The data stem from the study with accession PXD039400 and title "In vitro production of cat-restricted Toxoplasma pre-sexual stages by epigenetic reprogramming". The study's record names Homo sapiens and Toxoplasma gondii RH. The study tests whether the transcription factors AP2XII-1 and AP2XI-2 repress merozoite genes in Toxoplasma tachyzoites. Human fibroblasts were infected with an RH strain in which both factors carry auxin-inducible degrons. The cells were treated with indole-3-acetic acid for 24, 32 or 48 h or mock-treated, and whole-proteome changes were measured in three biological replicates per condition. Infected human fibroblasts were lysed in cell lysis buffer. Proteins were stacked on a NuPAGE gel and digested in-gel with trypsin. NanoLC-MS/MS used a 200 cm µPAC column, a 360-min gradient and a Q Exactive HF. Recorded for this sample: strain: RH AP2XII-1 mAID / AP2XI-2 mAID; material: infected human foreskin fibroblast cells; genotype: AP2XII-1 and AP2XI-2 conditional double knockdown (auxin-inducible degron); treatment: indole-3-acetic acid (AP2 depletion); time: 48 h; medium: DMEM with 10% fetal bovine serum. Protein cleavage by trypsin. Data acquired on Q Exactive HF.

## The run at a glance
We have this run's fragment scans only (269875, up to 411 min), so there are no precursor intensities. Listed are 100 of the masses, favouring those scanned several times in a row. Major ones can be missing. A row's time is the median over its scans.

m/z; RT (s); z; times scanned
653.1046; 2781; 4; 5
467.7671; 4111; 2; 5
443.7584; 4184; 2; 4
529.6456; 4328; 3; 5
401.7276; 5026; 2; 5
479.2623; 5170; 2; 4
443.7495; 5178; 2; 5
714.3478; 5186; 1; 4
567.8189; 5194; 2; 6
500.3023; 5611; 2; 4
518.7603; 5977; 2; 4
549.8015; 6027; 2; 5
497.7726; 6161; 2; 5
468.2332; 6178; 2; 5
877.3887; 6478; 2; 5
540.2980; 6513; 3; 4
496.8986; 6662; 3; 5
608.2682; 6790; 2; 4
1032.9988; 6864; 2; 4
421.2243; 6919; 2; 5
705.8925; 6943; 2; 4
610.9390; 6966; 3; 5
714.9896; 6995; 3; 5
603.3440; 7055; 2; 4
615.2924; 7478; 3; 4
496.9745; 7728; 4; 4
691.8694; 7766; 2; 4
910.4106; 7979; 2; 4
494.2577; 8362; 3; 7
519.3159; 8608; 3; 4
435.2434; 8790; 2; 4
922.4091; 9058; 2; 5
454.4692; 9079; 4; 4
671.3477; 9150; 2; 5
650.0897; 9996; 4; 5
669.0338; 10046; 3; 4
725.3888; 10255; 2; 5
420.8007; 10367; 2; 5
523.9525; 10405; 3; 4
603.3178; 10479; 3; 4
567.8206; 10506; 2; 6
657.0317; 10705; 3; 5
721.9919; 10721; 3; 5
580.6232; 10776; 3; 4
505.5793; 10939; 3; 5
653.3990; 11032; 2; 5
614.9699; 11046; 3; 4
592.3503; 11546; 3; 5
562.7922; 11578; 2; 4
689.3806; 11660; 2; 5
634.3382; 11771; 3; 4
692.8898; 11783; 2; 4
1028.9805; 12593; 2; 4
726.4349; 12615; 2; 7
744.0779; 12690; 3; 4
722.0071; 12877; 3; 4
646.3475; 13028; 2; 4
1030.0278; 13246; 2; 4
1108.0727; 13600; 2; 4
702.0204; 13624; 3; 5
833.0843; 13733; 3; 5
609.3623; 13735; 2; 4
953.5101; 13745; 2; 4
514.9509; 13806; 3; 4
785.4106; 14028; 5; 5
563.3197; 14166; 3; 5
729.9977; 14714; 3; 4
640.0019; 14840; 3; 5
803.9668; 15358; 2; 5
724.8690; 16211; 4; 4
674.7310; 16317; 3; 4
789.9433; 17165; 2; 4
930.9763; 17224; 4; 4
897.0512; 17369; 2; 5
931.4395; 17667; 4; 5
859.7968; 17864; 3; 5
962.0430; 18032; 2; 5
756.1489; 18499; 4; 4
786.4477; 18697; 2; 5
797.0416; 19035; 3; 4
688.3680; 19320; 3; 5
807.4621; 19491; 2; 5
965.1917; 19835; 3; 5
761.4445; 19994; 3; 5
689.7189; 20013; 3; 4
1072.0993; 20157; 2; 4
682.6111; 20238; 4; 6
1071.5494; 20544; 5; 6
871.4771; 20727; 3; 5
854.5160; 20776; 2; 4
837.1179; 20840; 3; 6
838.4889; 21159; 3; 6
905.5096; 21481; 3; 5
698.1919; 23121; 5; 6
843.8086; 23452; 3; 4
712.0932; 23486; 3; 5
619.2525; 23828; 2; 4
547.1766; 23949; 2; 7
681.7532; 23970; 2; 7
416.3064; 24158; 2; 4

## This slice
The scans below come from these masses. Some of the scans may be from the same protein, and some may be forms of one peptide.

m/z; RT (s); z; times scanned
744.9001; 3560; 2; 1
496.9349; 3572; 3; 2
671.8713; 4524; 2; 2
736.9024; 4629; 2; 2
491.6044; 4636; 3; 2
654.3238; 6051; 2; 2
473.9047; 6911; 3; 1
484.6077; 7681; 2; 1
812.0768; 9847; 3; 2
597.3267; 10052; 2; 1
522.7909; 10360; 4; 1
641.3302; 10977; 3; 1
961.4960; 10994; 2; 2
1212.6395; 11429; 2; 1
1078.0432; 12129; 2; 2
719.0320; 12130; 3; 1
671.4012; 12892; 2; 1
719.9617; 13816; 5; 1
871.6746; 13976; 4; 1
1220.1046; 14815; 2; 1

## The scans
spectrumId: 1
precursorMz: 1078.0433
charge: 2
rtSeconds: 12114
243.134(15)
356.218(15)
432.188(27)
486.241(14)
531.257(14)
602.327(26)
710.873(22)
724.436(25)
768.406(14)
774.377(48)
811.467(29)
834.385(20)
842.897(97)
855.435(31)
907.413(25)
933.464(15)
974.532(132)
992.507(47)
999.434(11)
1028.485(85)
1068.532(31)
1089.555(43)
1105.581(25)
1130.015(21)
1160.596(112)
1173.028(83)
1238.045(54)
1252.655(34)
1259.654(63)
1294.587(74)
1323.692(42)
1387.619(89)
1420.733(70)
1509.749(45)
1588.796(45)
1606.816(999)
Top hit: GQYTVPSYVADYSPIEIPR [0.90]
From: Uncharacterized protein (TGRH88_002590, A0A7J6KEB1, Toxoplasma gondii)
Ions assigned: 724.436 [y6], 811.467 [y7], 974.532 [y8], 1089.555 [y9], 1160.596 [y10], 1259.654 [y11], 1509.749 [y13], 1606.816 [y14], 1588.796 [y14-H2O], 432.188 [b4-H2O], 531.257 [b5-H2O], 243.134 [IE internal], 356.218 [IEI internal]

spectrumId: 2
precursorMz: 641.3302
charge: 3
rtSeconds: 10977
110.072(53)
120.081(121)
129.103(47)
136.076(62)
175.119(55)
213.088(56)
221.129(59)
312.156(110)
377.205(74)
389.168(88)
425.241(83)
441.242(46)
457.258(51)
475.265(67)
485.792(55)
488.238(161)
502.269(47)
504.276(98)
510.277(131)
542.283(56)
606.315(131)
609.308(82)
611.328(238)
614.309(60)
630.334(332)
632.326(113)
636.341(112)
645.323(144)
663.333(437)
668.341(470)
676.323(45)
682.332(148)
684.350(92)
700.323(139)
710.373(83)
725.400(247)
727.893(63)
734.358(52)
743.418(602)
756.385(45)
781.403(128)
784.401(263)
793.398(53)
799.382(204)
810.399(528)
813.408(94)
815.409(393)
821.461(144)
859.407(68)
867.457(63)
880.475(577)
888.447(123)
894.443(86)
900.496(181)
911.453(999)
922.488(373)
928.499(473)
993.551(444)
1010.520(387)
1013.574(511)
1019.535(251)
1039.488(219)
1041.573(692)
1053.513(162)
Top hit: STAEVPDVLVTFGTQTEK [0.99]
From: Uncharacterized protein (TGRH88_002590, A0A7J6KEB1, Toxoplasma gondii)
Ions assigned: 377.205 [y3], 606.315 [y5], 663.333 [y6], 810.399 [y7], 911.453 [y8], 1010.520 [y9], 867.457 [y16^2+], 389.168 [b4], 488.238 [b5], 700.323 [b7], 799.382 [b8], 129.103 [y1-H2O], 645.323 [y6-H2O], 312.156 [VPD internal], 425.241 [PDVL internal], 120.081 [imm. F]

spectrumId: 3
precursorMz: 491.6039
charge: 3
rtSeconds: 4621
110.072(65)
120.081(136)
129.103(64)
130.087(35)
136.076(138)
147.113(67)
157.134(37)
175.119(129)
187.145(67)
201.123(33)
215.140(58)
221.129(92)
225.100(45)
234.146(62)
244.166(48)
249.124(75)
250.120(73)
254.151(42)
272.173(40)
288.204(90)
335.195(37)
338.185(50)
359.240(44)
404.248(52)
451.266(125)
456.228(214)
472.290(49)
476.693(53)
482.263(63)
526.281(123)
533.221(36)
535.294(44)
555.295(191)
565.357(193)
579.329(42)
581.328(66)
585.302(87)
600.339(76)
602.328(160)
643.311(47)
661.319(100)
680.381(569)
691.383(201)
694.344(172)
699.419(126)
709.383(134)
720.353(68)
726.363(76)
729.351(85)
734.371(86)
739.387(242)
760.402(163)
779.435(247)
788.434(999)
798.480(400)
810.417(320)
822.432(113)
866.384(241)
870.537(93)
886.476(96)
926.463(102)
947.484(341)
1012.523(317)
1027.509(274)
Top hit: ITFVSHPGVMAVSK [0.99]
From: Uncharacterized protein (TGRH88_002590, A0A7J6KEB1, Toxoplasma gondii)
Ions assigned: 147.113 [y1], 234.146 [y2], 404.248 [y4], 535.294 [y5], 691.383 [y7], 788.434 [y8], 1012.523 [y10], 215.140 [b2], 129.103 [y1-H2O], 130.087 [y1-NH3], 187.145 [a2], 254.151 [PGV internal], 456.228 [PGVMA internal], 555.295 [PGVMAV internal], 110.072 [imm. H], 120.081 [imm. F]
Likely interfering peptide: NYPDPTEVVHAHGADALR/4 at m/z 491.24, with 175.119 [y1], 288.204 [y2], 359.240 [y3], 602.328 [y6], 739.387 [y7], 947.484 [y9]

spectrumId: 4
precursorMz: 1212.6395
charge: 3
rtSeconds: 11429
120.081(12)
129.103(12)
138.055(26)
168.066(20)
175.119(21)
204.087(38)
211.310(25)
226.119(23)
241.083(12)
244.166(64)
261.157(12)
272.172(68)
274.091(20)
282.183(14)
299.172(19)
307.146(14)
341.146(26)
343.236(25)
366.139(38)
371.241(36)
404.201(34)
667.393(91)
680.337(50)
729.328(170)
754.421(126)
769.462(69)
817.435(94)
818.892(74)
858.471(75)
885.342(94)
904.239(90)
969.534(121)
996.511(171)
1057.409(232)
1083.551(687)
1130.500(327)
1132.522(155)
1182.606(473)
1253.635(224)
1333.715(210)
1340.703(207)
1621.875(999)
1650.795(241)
Top hit: LVFPVHSAPSVSSSVSSSVASPLASAVSNQSPQAVPR as its M+2 isotope [0.90]
From: RAP domain-containing protein (BN1205_017360, A0A0F7UYS5, Toxoplasma gondii)
Ions assigned: 175.119 [y1], 272.172 [y2], 371.241 [y3], 667.393 [y6], 754.421 [y7], 996.511 [y9], 1083.551 [y10], 1182.606 [y11], 1253.635 [y12], 1340.703 [y13], 1621.875 [y16], 226.119 [PQ internal], 282.183 [PLA internal], 299.172 [QAV internal], 120.081 [imm. F]

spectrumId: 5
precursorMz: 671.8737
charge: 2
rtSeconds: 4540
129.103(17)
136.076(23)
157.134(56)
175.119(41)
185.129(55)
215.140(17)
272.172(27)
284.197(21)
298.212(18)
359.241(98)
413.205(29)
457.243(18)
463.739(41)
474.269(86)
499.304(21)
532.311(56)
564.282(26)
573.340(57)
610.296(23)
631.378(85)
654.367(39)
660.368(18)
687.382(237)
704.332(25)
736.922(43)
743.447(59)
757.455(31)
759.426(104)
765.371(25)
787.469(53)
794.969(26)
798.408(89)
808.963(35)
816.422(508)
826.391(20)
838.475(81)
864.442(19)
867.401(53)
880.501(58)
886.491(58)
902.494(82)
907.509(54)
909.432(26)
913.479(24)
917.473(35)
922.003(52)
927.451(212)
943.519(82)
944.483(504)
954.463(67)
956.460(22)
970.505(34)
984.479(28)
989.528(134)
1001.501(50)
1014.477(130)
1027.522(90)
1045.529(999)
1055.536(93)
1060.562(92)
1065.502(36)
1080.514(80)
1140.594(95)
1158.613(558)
Top hit: AILTQENVDAIR [0.99]
From: Uncharacterized protein (TGRH88_002590, A0A7J6KEB1, Toxoplasma gondii)
Ions assigned: 175.119 [y1], 359.241 [y3], 474.269 [y4], 573.340 [y5], 687.382 [y6], 816.422 [y7], 944.483 [y8], 1045.529 [y9], 1158.613 [y10], 185.129 [b2], 298.212 [b3], 1055.536 [b10], 457.243 [y4-NH3], 798.408 [y7-H2O], 927.451 [y8-NH3], 463.739 [y8-H2O^2+], 1027.522 [y9-H2O], 1140.594 [y10-H2O], 157.134 [a2], 215.140 [LT internal]

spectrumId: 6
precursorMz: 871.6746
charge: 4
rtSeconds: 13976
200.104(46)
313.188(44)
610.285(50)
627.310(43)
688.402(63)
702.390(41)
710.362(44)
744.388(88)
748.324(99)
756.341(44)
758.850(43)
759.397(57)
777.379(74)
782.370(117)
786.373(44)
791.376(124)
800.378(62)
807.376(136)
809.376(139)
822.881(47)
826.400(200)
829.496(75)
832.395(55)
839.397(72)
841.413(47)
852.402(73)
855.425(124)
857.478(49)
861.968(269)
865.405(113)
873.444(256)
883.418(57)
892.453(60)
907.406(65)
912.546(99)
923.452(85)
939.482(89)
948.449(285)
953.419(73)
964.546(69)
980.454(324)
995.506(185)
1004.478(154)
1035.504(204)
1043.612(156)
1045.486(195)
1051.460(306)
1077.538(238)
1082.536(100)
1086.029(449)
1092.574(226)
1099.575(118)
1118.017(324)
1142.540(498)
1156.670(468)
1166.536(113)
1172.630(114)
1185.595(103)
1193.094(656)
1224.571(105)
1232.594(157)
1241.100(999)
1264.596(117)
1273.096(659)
Top hit: AQIAVDNNIPVNFQSLDYFDRQEFVEM(+15.99)HK [0.90]
From: Uncharacterized protein (TGRH88_002590, A0A7J6KEB1, Toxoplasma gondii)
Ions assigned: 822.881 [y12^2+], 980.454 [y15^2+], 1118.017 [y17^2+], 1224.571 [y19^2+], 1273.096 [y20^2+], 200.104 [b2], 313.188 [b3], 826.400 [b8], 1045.486 [y8-H2O], 948.449 [y15-CH4SO^2+], 1241.100 [y20-CH4SO^2+], 1264.596 [y20-NH3^2+], 809.376 [b8-NH3]

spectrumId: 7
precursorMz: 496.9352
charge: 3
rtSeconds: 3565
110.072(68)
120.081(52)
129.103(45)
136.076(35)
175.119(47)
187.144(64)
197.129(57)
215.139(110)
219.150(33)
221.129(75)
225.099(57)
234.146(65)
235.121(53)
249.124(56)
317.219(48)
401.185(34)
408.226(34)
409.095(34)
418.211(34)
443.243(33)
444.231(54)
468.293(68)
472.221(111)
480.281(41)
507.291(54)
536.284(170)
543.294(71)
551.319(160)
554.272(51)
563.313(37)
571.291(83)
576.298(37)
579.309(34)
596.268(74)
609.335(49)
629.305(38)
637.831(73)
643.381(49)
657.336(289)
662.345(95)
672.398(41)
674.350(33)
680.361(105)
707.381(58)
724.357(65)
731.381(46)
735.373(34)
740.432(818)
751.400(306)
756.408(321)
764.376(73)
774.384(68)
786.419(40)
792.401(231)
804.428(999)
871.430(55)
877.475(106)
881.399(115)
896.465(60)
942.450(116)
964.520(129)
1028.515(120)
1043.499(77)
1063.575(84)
Against scan 3, this peptide measures about 15.99 Da heavier. Shared peaks include scan 3's b2 and y2. Moved by the same mass: scan 3's y7 to 707.381, y8 to 804.428, y10 to 1028.515.
Top hit: ITFVSHPGVM(+15.99)AVSK [0.90]
From: Uncharacterized protein (TGRH88_002590, A0A7J6KEB1, Toxoplasma gondii)
Ions assigned: 234.146 [y2], 707.381 [y7], 804.428 [y8], 1028.515 [y10], 637.831 [y12^2+], 215.139 [b2], 129.103 [y1-H2O], 643.381 [y7-CH4SO], 740.432 [y8-CH4SO], 786.419 [y8-H2O], 964.520 [y10-CH4SO], 197.129 [b2-H2O], 187.144 [a2], 401.185 [PGVM(+15.99) internal], 472.221 [PGVM(+15.99)A internal], 571.291 [PGVM(+15.99)AV internal], 110.072 [imm. H], 120.081 [imm. F]
Likely interfering peptide: EIAEAYLGK/2 at m/z 497.27, with 317.219 [y3], 480.281 [y4], 551.319 [y5], 680.361 [y6], 751.400 [y7]

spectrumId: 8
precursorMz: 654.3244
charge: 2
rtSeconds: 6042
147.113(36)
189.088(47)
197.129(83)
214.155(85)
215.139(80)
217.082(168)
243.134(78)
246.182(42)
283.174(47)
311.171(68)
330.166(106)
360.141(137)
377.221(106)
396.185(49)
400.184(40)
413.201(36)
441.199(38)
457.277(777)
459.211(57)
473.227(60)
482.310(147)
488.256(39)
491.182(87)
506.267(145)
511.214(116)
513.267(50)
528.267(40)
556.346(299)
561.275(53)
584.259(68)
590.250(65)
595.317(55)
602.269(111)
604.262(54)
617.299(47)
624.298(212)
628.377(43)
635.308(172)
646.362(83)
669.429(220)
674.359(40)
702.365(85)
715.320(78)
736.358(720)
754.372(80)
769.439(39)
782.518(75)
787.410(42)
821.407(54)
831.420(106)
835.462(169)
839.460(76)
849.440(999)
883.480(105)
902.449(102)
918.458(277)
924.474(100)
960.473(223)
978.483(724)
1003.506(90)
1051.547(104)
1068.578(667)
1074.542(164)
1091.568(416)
Top hit: TDLELTEEMVK [0.99]
From: Uncharacterized protein (TGRH88_002590, A0A7J6KEB1, Toxoplasma gondii)
Ions assigned: 147.113 [y1], 246.182 [y2], 377.221 [y3], 506.267 [y4], 635.308 [y5], 736.358 [y6], 849.440 [y7], 978.483 [y8], 1091.568 [y9], 217.082 [b2], 330.166 [b3], 459.211 [b4], 488.256 [y4-H2O], 617.299 [y5-H2O], 960.473 [y8-H2O], 1074.542 [y9-NH3], 441.199 [b4-H2O], 189.088 [a2], 197.129 [LT-H2O internal], 215.139 [LT internal], 243.134 [LE internal], 360.141 [TEE internal], 473.227 [ELTE internal], 491.182 [TEEM internal]

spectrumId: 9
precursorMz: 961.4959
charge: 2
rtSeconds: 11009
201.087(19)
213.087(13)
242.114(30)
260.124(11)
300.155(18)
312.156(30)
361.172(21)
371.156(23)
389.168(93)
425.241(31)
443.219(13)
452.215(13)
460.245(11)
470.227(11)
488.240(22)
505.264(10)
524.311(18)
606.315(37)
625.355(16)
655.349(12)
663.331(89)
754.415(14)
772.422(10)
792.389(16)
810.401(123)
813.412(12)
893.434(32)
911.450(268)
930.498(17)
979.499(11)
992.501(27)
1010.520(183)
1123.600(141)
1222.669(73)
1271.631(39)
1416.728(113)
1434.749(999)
The same neutral mass as scan 2, in a different charge state. Shared peaks include that scan's b4, b5, y5, y6, y7, y8 and y9.
Top hit: STAEVPDVLVTFGTQTEK [0.99]
From: Uncharacterized protein (TGRH88_002590, A0A7J6KEB1, Toxoplasma gondii)
Ions assigned: 505.264 [y4], 606.315 [y5], 663.331 [y6], 810.401 [y7], 911.450 [y8], 1010.520 [y9], 1123.600 [y10], 1222.669 [y11], 1434.749 [y13], 260.124 [b3], 389.168 [b4], 488.240 [b5], 792.389 [y7-H2O], 893.434 [y8-H2O], 992.501 [y9-H2O], 1416.728 [y13-H2O], 242.114 [b3-H2O], 371.156 [b4-H2O], 470.227 [b5-H2O], 361.172 [a4], 201.087 [AE internal], 213.087 [PD internal], 300.155 [AEV internal], 312.156 [VPD internal], 425.241 [PDVL internal], 524.311 [PDVLV internal], 625.355 [PDVLVT internal]

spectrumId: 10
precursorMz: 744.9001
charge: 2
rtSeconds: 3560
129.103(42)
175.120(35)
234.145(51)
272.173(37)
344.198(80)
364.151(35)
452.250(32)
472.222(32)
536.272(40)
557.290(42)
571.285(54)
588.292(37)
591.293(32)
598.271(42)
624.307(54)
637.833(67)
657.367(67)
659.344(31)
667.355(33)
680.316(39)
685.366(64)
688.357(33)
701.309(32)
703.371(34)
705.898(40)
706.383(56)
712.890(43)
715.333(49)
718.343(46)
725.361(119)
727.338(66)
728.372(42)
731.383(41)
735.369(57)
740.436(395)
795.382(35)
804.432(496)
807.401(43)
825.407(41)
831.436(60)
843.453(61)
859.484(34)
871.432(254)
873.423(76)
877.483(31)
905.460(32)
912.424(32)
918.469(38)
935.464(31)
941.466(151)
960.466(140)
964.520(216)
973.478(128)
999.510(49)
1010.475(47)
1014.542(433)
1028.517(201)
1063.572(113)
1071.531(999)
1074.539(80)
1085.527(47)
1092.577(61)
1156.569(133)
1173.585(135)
The same neutral mass as scan 7, at another charge and at about the same time. The peaks in common include that scan's y2, y8, y10 and y12^2+.
Top hit: ITFVSHPGVM(+15.99)AVSK [0.99]
From: Uncharacterized protein (TGRH88_002590, A0A7J6KEB1, Toxoplasma gondii)
Ions assigned: 234.145 [y2], 804.432 [y8], 1028.517 [y10], 637.833 [y12^2+], 688.357 [y13^2+], 685.366 [b6], 1085.527 [b10], 1156.569 [b11], 129.103 [y1-H2O], 964.520 [y10-CH4SO], 344.198 [b3-H2O], 667.355 [b6-H2O], 1092.577 [b11-CH4SO]

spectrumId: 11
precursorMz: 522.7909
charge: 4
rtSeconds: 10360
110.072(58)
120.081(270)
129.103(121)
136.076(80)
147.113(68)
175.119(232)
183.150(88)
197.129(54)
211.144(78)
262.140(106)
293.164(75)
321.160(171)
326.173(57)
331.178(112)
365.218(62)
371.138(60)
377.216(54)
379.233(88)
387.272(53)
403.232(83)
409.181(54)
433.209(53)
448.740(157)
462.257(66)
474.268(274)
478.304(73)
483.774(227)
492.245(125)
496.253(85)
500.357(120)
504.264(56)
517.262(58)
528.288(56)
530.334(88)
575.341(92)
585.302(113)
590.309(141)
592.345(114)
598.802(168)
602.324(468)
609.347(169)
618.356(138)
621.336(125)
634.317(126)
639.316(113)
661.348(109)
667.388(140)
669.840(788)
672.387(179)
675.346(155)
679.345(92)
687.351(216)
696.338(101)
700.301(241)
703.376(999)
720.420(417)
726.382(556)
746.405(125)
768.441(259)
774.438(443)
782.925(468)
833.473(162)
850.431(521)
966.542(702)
Top hit: EALPLLLAAYHPQRPGADR [0.90]
From: RAP domain-containing protein (BN1205_017360, A0A0F7UYS5, Toxoplasma gondii)
Ions assigned: 175.119 [y1], 448.740 [y8^2+], 598.802 [y10^2+], 634.317 [y11^2+], 669.840 [y12^2+], 726.382 [y13^2+], 782.925 [y14^2+], 110.072 [imm. H], 136.076 [imm. Y]

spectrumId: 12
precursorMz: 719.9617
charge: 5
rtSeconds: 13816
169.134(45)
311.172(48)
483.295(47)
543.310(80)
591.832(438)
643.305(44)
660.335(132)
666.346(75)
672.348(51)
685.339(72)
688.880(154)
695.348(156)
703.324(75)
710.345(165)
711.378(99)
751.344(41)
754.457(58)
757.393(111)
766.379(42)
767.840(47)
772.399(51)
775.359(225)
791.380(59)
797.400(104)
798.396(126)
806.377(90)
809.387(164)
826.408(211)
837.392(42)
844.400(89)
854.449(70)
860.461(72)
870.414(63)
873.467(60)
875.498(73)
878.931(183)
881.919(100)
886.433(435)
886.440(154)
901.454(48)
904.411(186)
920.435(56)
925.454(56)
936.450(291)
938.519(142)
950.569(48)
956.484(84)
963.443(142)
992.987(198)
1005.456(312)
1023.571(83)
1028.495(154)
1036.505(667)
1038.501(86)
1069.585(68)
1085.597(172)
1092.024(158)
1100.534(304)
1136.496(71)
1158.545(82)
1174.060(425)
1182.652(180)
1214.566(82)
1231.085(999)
Relative to scan 6, the neutral mass is about 112.10 Da heavier. Shared peaks include scan 6's b8. Shifted by that mass, divided by the ion's charge: that scan's y12^2+ to 878.931 (y13^2+ here), y15^2+ to 1036.505 (y16^2+ here), y17^2+ to 1174.060 (y18^2+ here).
Top hit: AQIAVDNNIPVNFQSLDYFDRQEFVEMHKK [0.90]
From: Uncharacterized protein (TGRH88_002590, A0A7J6KEB1, Toxoplasma gondii)
Ions assigned: 543.310 [y4], 672.348 [y5], 666.346 [y10^2+], 797.400 [y12^2+], 878.931 [y13^2+], 936.450 [y14^2+], 992.987 [y15^2+], 1036.505 [y16^2+], 1100.534 [y17^2+], 1174.060 [y18^2+], 1231.085 [y19^2+], 886.433 [y21^3+], 1038.501 [y25^3+], 483.295 [b5], 826.408 [b8], 870.414 [y13-NH3^2+], 1092.024 [y17-NH3^2+], 809.387 [b8-NH3], 311.172 [PVN internal]

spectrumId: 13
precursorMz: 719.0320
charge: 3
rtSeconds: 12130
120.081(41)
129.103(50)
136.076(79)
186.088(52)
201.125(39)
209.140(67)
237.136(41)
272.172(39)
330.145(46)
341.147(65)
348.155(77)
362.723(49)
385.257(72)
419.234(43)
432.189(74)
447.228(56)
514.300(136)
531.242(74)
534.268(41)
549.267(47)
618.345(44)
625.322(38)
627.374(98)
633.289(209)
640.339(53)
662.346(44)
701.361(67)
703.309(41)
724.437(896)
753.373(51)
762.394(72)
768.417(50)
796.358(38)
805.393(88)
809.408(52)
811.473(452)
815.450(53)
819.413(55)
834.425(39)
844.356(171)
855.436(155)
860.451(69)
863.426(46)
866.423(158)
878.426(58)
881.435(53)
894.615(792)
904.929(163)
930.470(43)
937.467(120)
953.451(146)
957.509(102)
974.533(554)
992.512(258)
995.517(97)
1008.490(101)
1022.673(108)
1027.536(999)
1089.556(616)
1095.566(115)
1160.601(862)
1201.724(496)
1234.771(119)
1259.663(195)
Same neutral mass as scan 1, in a different charge state and at about the same time. Shared peaks include scan 1's y6, y7, y8, y9, y10 and y11.
Top hit: GQYTVPSYVADYSPIEIPR [0.99]
From: Uncharacterized protein (TGRH88_002590, A0A7J6KEB1, Toxoplasma gondii)
Ions assigned: 272.172 [y2], 385.257 [y3], 514.300 [y4], 724.437 [y6], 362.723 [y6^2+], 811.473 [y7], 974.533 [y8], 1089.556 [y9], 1160.601 [y10], 1259.663 [y11], 186.088 [b2], 549.267 [b5], 957.509 [y8-NH3], 432.189 [b4-H2O], 201.125 [TV internal], 330.145 [PSY-H2O internal], 348.155 [PSY internal], 447.228 [VPSY internal], 633.289 [PSYVAD internal], 136.076 [imm. Y]

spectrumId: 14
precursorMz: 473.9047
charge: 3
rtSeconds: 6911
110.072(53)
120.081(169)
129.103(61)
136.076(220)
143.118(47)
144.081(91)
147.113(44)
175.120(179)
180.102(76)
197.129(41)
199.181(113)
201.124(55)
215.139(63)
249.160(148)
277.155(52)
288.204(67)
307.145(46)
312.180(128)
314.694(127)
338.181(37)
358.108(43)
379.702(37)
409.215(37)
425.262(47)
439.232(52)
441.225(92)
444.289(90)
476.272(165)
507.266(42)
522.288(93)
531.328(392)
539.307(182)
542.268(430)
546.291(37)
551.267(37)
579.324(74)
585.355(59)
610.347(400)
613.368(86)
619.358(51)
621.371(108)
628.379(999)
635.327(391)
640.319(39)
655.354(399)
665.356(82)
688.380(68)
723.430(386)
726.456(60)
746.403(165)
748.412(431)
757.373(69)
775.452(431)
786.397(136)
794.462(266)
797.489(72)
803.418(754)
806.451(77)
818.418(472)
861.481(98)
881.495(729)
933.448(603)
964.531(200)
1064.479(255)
Top hit: LLEMDYLTEHR [0.99]
From: Uncharacterized protein (TGRH88_002590, A0A7J6KEB1, Toxoplasma gondii)
Ions assigned: 175.120 [y1], 312.180 [y2], 441.225 [y3], 542.268 [y4], 655.354 [y5], 818.418 [y6], 933.448 [y7], 1064.479 [y8], 199.181 [a2], 110.072 [imm. H], 136.076 [imm. Y]
Likely interfering peptide: YLLM(+15.99)SALANHLR/3 at m/z 473.26, with 277.155 [b2], 288.204 [y2], 425.262 [y3], 539.307 [y4], 610.347 [y5], 723.430 [y6], 794.462 [y7], 881.495 [y8]

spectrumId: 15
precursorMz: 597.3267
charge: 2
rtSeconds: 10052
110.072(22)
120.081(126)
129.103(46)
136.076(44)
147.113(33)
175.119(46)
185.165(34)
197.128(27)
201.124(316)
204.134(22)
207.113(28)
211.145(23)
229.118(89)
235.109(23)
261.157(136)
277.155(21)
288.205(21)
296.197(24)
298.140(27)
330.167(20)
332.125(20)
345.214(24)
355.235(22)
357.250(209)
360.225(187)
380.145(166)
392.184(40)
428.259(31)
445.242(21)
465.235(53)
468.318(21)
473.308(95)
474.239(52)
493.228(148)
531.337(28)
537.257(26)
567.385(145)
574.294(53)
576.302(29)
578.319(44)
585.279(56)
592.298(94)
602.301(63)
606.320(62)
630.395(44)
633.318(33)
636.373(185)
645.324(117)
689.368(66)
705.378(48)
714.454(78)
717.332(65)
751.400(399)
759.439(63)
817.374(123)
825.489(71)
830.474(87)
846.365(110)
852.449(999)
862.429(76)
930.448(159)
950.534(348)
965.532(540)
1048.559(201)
Top hit: DIITDYLVGGK [0.99]
From: Uncharacterized protein (TGRH88_002590, A0A7J6KEB1, Toxoplasma gondii)
Ions assigned: 147.113 [y1], 204.134 [y2], 261.157 [y3], 360.225 [y4], 473.308 [y5], 636.373 [y6], 751.400 [y7], 852.449 [y8], 965.532 [y9], 229.118 [b2], 129.103 [y1-H2O], 201.124 [a2], 277.155 [YL internal], 330.167 [ITD internal], 380.145 [TDY internal], 392.184 [DYL internal], 493.228 [ITDY internal], 136.076 [imm. Y]
Likely interfering peptide: VIAALLQTMEDQGNQR/3 at m/z 596.31, with 175.119 [y1], 355.235 [b4], 468.318 [b5], 602.301 [y5], 717.332 [y6]

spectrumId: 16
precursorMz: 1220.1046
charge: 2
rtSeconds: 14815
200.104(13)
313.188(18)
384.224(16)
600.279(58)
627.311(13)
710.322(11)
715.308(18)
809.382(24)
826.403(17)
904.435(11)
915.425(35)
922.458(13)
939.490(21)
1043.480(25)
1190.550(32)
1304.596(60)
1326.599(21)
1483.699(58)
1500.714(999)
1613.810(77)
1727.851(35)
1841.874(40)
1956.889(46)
Compared with scan 6, the neutral mass is about 1044.47 Da lighter. The peaks in common include scan 6's b2, b3 and b8.
Top hit: AQIAVDNNIPVNFQSLDYFDR [0.99]
From: Uncharacterized protein (TGRH88_002590, A0A7J6KEB1, Toxoplasma gondii)
Ions assigned: 600.279 [y4], 715.308 [y5], 915.425 [y7], 1043.480 [y8], 1190.550 [y9], 1304.596 [y10], 1500.714 [y12], 1613.810 [y13], 1727.851 [y14], 1841.874 [y15], 1956.889 [y16], 200.104 [b2], 313.188 [b3], 384.224 [b4], 826.403 [b8], 939.490 [b9], 1483.699 [y12-NH3], 809.382 [b8-NH3], 922.458 [b9-NH3]

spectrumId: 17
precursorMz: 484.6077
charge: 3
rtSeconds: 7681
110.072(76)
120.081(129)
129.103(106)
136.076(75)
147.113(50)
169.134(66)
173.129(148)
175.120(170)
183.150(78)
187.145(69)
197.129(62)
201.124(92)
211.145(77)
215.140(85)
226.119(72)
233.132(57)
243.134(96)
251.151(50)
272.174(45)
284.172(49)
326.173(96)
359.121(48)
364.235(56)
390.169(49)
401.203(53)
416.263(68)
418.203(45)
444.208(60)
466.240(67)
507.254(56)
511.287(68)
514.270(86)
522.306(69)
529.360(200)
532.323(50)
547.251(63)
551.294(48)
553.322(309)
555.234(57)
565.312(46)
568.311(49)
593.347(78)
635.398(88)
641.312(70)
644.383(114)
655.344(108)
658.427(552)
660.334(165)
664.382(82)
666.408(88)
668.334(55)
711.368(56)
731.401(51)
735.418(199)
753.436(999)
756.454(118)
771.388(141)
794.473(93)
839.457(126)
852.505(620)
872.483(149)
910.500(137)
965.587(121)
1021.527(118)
Top hit: M(+15.99)LEPLVSLHQLR [0.99]
From: RAP domain-containing protein (BN1205_017360, A0A0F7UYS5, Toxoplasma gondii)
Ions assigned: 175.120 [y1], 416.263 [y3], 553.322 [y4], 666.408 [y5], 753.436 [y6], 852.505 [y7], 965.587 [y8], 390.169 [b3], 735.418 [y6-H2O], 644.383 [y11-NH3^2+], 197.129 [b2-CH4SO], 326.173 [b3-CH4SO], 233.132 [a2], 466.240 [SLHQ internal], 110.072 [imm. H]

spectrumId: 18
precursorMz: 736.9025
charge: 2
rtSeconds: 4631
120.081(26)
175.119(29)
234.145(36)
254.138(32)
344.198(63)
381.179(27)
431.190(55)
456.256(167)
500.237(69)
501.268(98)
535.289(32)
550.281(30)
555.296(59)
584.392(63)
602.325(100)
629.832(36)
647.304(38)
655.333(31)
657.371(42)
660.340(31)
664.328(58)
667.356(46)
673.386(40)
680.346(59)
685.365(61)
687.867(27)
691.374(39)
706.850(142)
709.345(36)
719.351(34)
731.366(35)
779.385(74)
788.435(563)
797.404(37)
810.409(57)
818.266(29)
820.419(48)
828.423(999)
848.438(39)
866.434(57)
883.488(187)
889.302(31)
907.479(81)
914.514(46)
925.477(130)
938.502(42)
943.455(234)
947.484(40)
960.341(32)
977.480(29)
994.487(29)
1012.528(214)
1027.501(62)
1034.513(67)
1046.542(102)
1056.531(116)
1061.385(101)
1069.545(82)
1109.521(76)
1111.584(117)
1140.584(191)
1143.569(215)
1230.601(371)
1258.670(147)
The same neutral mass as scan 3, at another charge and at about the same time. Recurring here: scan 3's y2, y5, y7, y8 and y10.
Top hit: ITFVSHPGVMAVSK [0.99]
From: Uncharacterized protein (TGRH88_002590, A0A7J6KEB1, Toxoplasma gondii)
Ions assigned: 234.145 [y2], 535.289 [y5], 691.374 [y7], 788.435 [y8], 925.477 [y9], 1012.528 [y10], 1111.584 [y11], 1258.670 [y12], 629.832 [y12^2+], 680.346 [y13^2+], 685.365 [b6], 938.502 [b9], 1069.545 [b10], 1140.584 [b11], 907.479 [y9-H2O], 344.198 [b3-H2O], 667.356 [b6-H2O], 657.371 [a6], 555.296 [PGVMAV internal], 120.081 [imm. F]
Likely interfering peptide: FPSSLDPESGSPVR/2 at m/z 737.87, with 175.119 [y1], 602.325 [y6], 647.304 [b6], 731.366 [y7], 828.423 [y8], 1056.531 [y10]

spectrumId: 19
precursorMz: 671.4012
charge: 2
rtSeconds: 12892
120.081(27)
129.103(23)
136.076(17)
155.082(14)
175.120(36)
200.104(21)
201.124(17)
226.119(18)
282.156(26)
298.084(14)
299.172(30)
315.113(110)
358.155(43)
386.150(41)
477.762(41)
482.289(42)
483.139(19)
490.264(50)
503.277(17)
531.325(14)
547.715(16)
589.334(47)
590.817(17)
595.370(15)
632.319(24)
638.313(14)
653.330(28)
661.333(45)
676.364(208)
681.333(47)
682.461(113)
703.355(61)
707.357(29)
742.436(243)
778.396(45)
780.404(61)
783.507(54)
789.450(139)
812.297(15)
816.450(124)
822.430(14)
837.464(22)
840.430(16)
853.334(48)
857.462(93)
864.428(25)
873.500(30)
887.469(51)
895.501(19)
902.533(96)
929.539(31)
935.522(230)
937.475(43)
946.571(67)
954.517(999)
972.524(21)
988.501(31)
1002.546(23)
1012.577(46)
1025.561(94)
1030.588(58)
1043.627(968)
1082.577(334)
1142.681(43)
Top hit: QAVPYTPLALLR [0.99]
From: RAP domain-containing protein (BN1205_017360, A0A0F7UYS5, Toxoplasma gondii)
Ions assigned: 175.120 [y1], 682.461 [y6], 783.507 [y7], 946.571 [y8], 1043.627 [y9], 200.104 [b2], 299.172 [b3], 929.539 [y8-NH3], 136.076 [imm. Y]
Likely interfering peptide: IC(+57.02)C(+57.02)YAQGMQLLSVVSER/3 at m/z 671.99, with 490.264 [y4], 589.334 [y5], 676.364 [y6], 789.450 [y7], 853.334 [b7], 902.533 [y8], 1030.588 [y9]

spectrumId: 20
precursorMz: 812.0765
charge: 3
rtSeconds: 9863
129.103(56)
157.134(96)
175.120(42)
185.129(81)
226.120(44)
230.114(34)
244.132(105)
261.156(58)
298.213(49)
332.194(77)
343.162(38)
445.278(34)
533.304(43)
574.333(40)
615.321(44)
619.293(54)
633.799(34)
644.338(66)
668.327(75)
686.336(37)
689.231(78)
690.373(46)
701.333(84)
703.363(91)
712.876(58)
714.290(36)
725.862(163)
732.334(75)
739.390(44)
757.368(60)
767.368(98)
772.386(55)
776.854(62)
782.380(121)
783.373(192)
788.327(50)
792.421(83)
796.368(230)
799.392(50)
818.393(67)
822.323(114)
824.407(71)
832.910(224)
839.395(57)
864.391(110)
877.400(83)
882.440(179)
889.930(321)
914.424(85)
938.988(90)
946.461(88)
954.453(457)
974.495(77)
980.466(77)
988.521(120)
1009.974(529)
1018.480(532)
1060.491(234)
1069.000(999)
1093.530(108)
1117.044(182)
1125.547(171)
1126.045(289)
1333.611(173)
Top hit: AILTQENVDAIREYDEELANK [0.99]
From: Uncharacterized protein (TGRH88_002590, A0A7J6KEB1, Toxoplasma gondii)
Ions assigned: 261.156 [y2], 332.194 [y3], 445.278 [y4], 703.363 [y6], 818.393 [y7], 633.799 [y10^2+], 725.862 [y12^2+], 783.373 [y13^2+], 832.910 [y14^2+], 889.930 [y15^2+], 954.453 [y16^2+], 1018.480 [y17^2+], 1069.000 [y18^2+], 1125.547 [y19^2+], 185.129 [b2], 298.213 [b3], 129.103 [y1-H2O], 244.132 [y2-NH3], 686.336 [y6-NH3], 1009.974 [y17-NH3^2+], 1060.491 [y18-NH3^2+], 1117.044 [y19-NH3^2+], 157.134 [a2], 230.114 [TQ internal], 343.162 [ENV internal], 1126.045 [y19^2+ M+1]

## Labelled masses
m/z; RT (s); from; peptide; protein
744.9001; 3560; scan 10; ITFVSHPGVM(+15.99)AVSK; Uncharacterized protein (A0A7J6KEB1)
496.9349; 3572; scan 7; ITFVSHPGVM(+15.99)AVSK; Uncharacterized protein (A0A7J6KEB1)
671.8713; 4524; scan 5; AILTQENVDAIR; Uncharacterized protein (A0A7J6KEB1)
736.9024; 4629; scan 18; ITFVSHPGVMAVSK; Uncharacterized protein (A0A7J6KEB1)
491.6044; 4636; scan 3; ITFVSHPGVMAVSK; Uncharacterized protein (A0A7J6KEB1)
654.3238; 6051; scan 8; TDLELTEEMVK; Uncharacterized protein (A0A7J6KEB1)
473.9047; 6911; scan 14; LLEMDYLTEHR; Uncharacterized protein (A0A7J6KEB1)
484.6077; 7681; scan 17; M(+15.99)LEPLVSLHQLR; RAP domain-containing protein (A0A0F7UYS5)
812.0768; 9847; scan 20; AILTQENVDAIREYDEELANK; Uncharacterized protein (A0A7J6KEB1)
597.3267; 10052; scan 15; DIITDYLVGGK; Uncharacterized protein (A0A7J6KEB1)
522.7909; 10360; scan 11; EALPLLLAAYHPQRPGADR; RAP domain-containing protein (A0A0F7UYS5)
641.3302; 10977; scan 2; STAEVPDVLVTFGTQTEK; Uncharacterized protein (A0A7J6KEB1)
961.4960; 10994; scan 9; STAEVPDVLVTFGTQTEK; Uncharacterized protein (A0A7J6KEB1)
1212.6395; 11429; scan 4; LVFPVHSAPSVSSSVSSSVASPLASAVSNQSPQAVPR as its M+2 isotope; RAP domain-containing protein (A0A0F7UYS5)
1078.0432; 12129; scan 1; GQYTVPSYVADYSPIEIPR; Uncharacterized protein (A0A7J6KEB1)
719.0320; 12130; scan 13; GQYTVPSYVADYSPIEIPR; Uncharacterized protein (A0A7J6KEB1)
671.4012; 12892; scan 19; QAVPYTPLALLR; RAP domain-containing protein (A0A0F7UYS5)
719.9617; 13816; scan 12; AQIAVDNNIPVNFQSLDYFDRQEFVEMHKK; Uncharacterized protein (A0A7J6KEB1)
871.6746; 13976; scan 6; AQIAVDNNIPVNFQSLDYFDRQEFVEM(+15.99)HK; Uncharacterized protein (A0A7J6KEB1)
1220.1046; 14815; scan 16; AQIAVDNNIPVNFQSLDYFDR; Uncharacterized protein (A0A7J6KEB1)

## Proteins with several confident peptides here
- Scans 1, 2, 3, 5, 6, 7, 8, 9, 10, 12, 13, 14, 15, 16, 18 and 20: 11 peptides of Uncharacterized protein (TGRH88_002590, A0A7J6KEB1, Toxoplasma gondii). These scans cover residues 84-177, 195-213, 217-227 and 240-250 of its 266 residues.
- Scans 4, 11, 17 and 19: 4 peptides of RAP domain-containing protein (BN1205_017360, A0A0F7UYS5, Toxoplasma gondii). These scans cover residues 345-381, 485-503, 913-924 and 1311-1322 of its 1838 residues.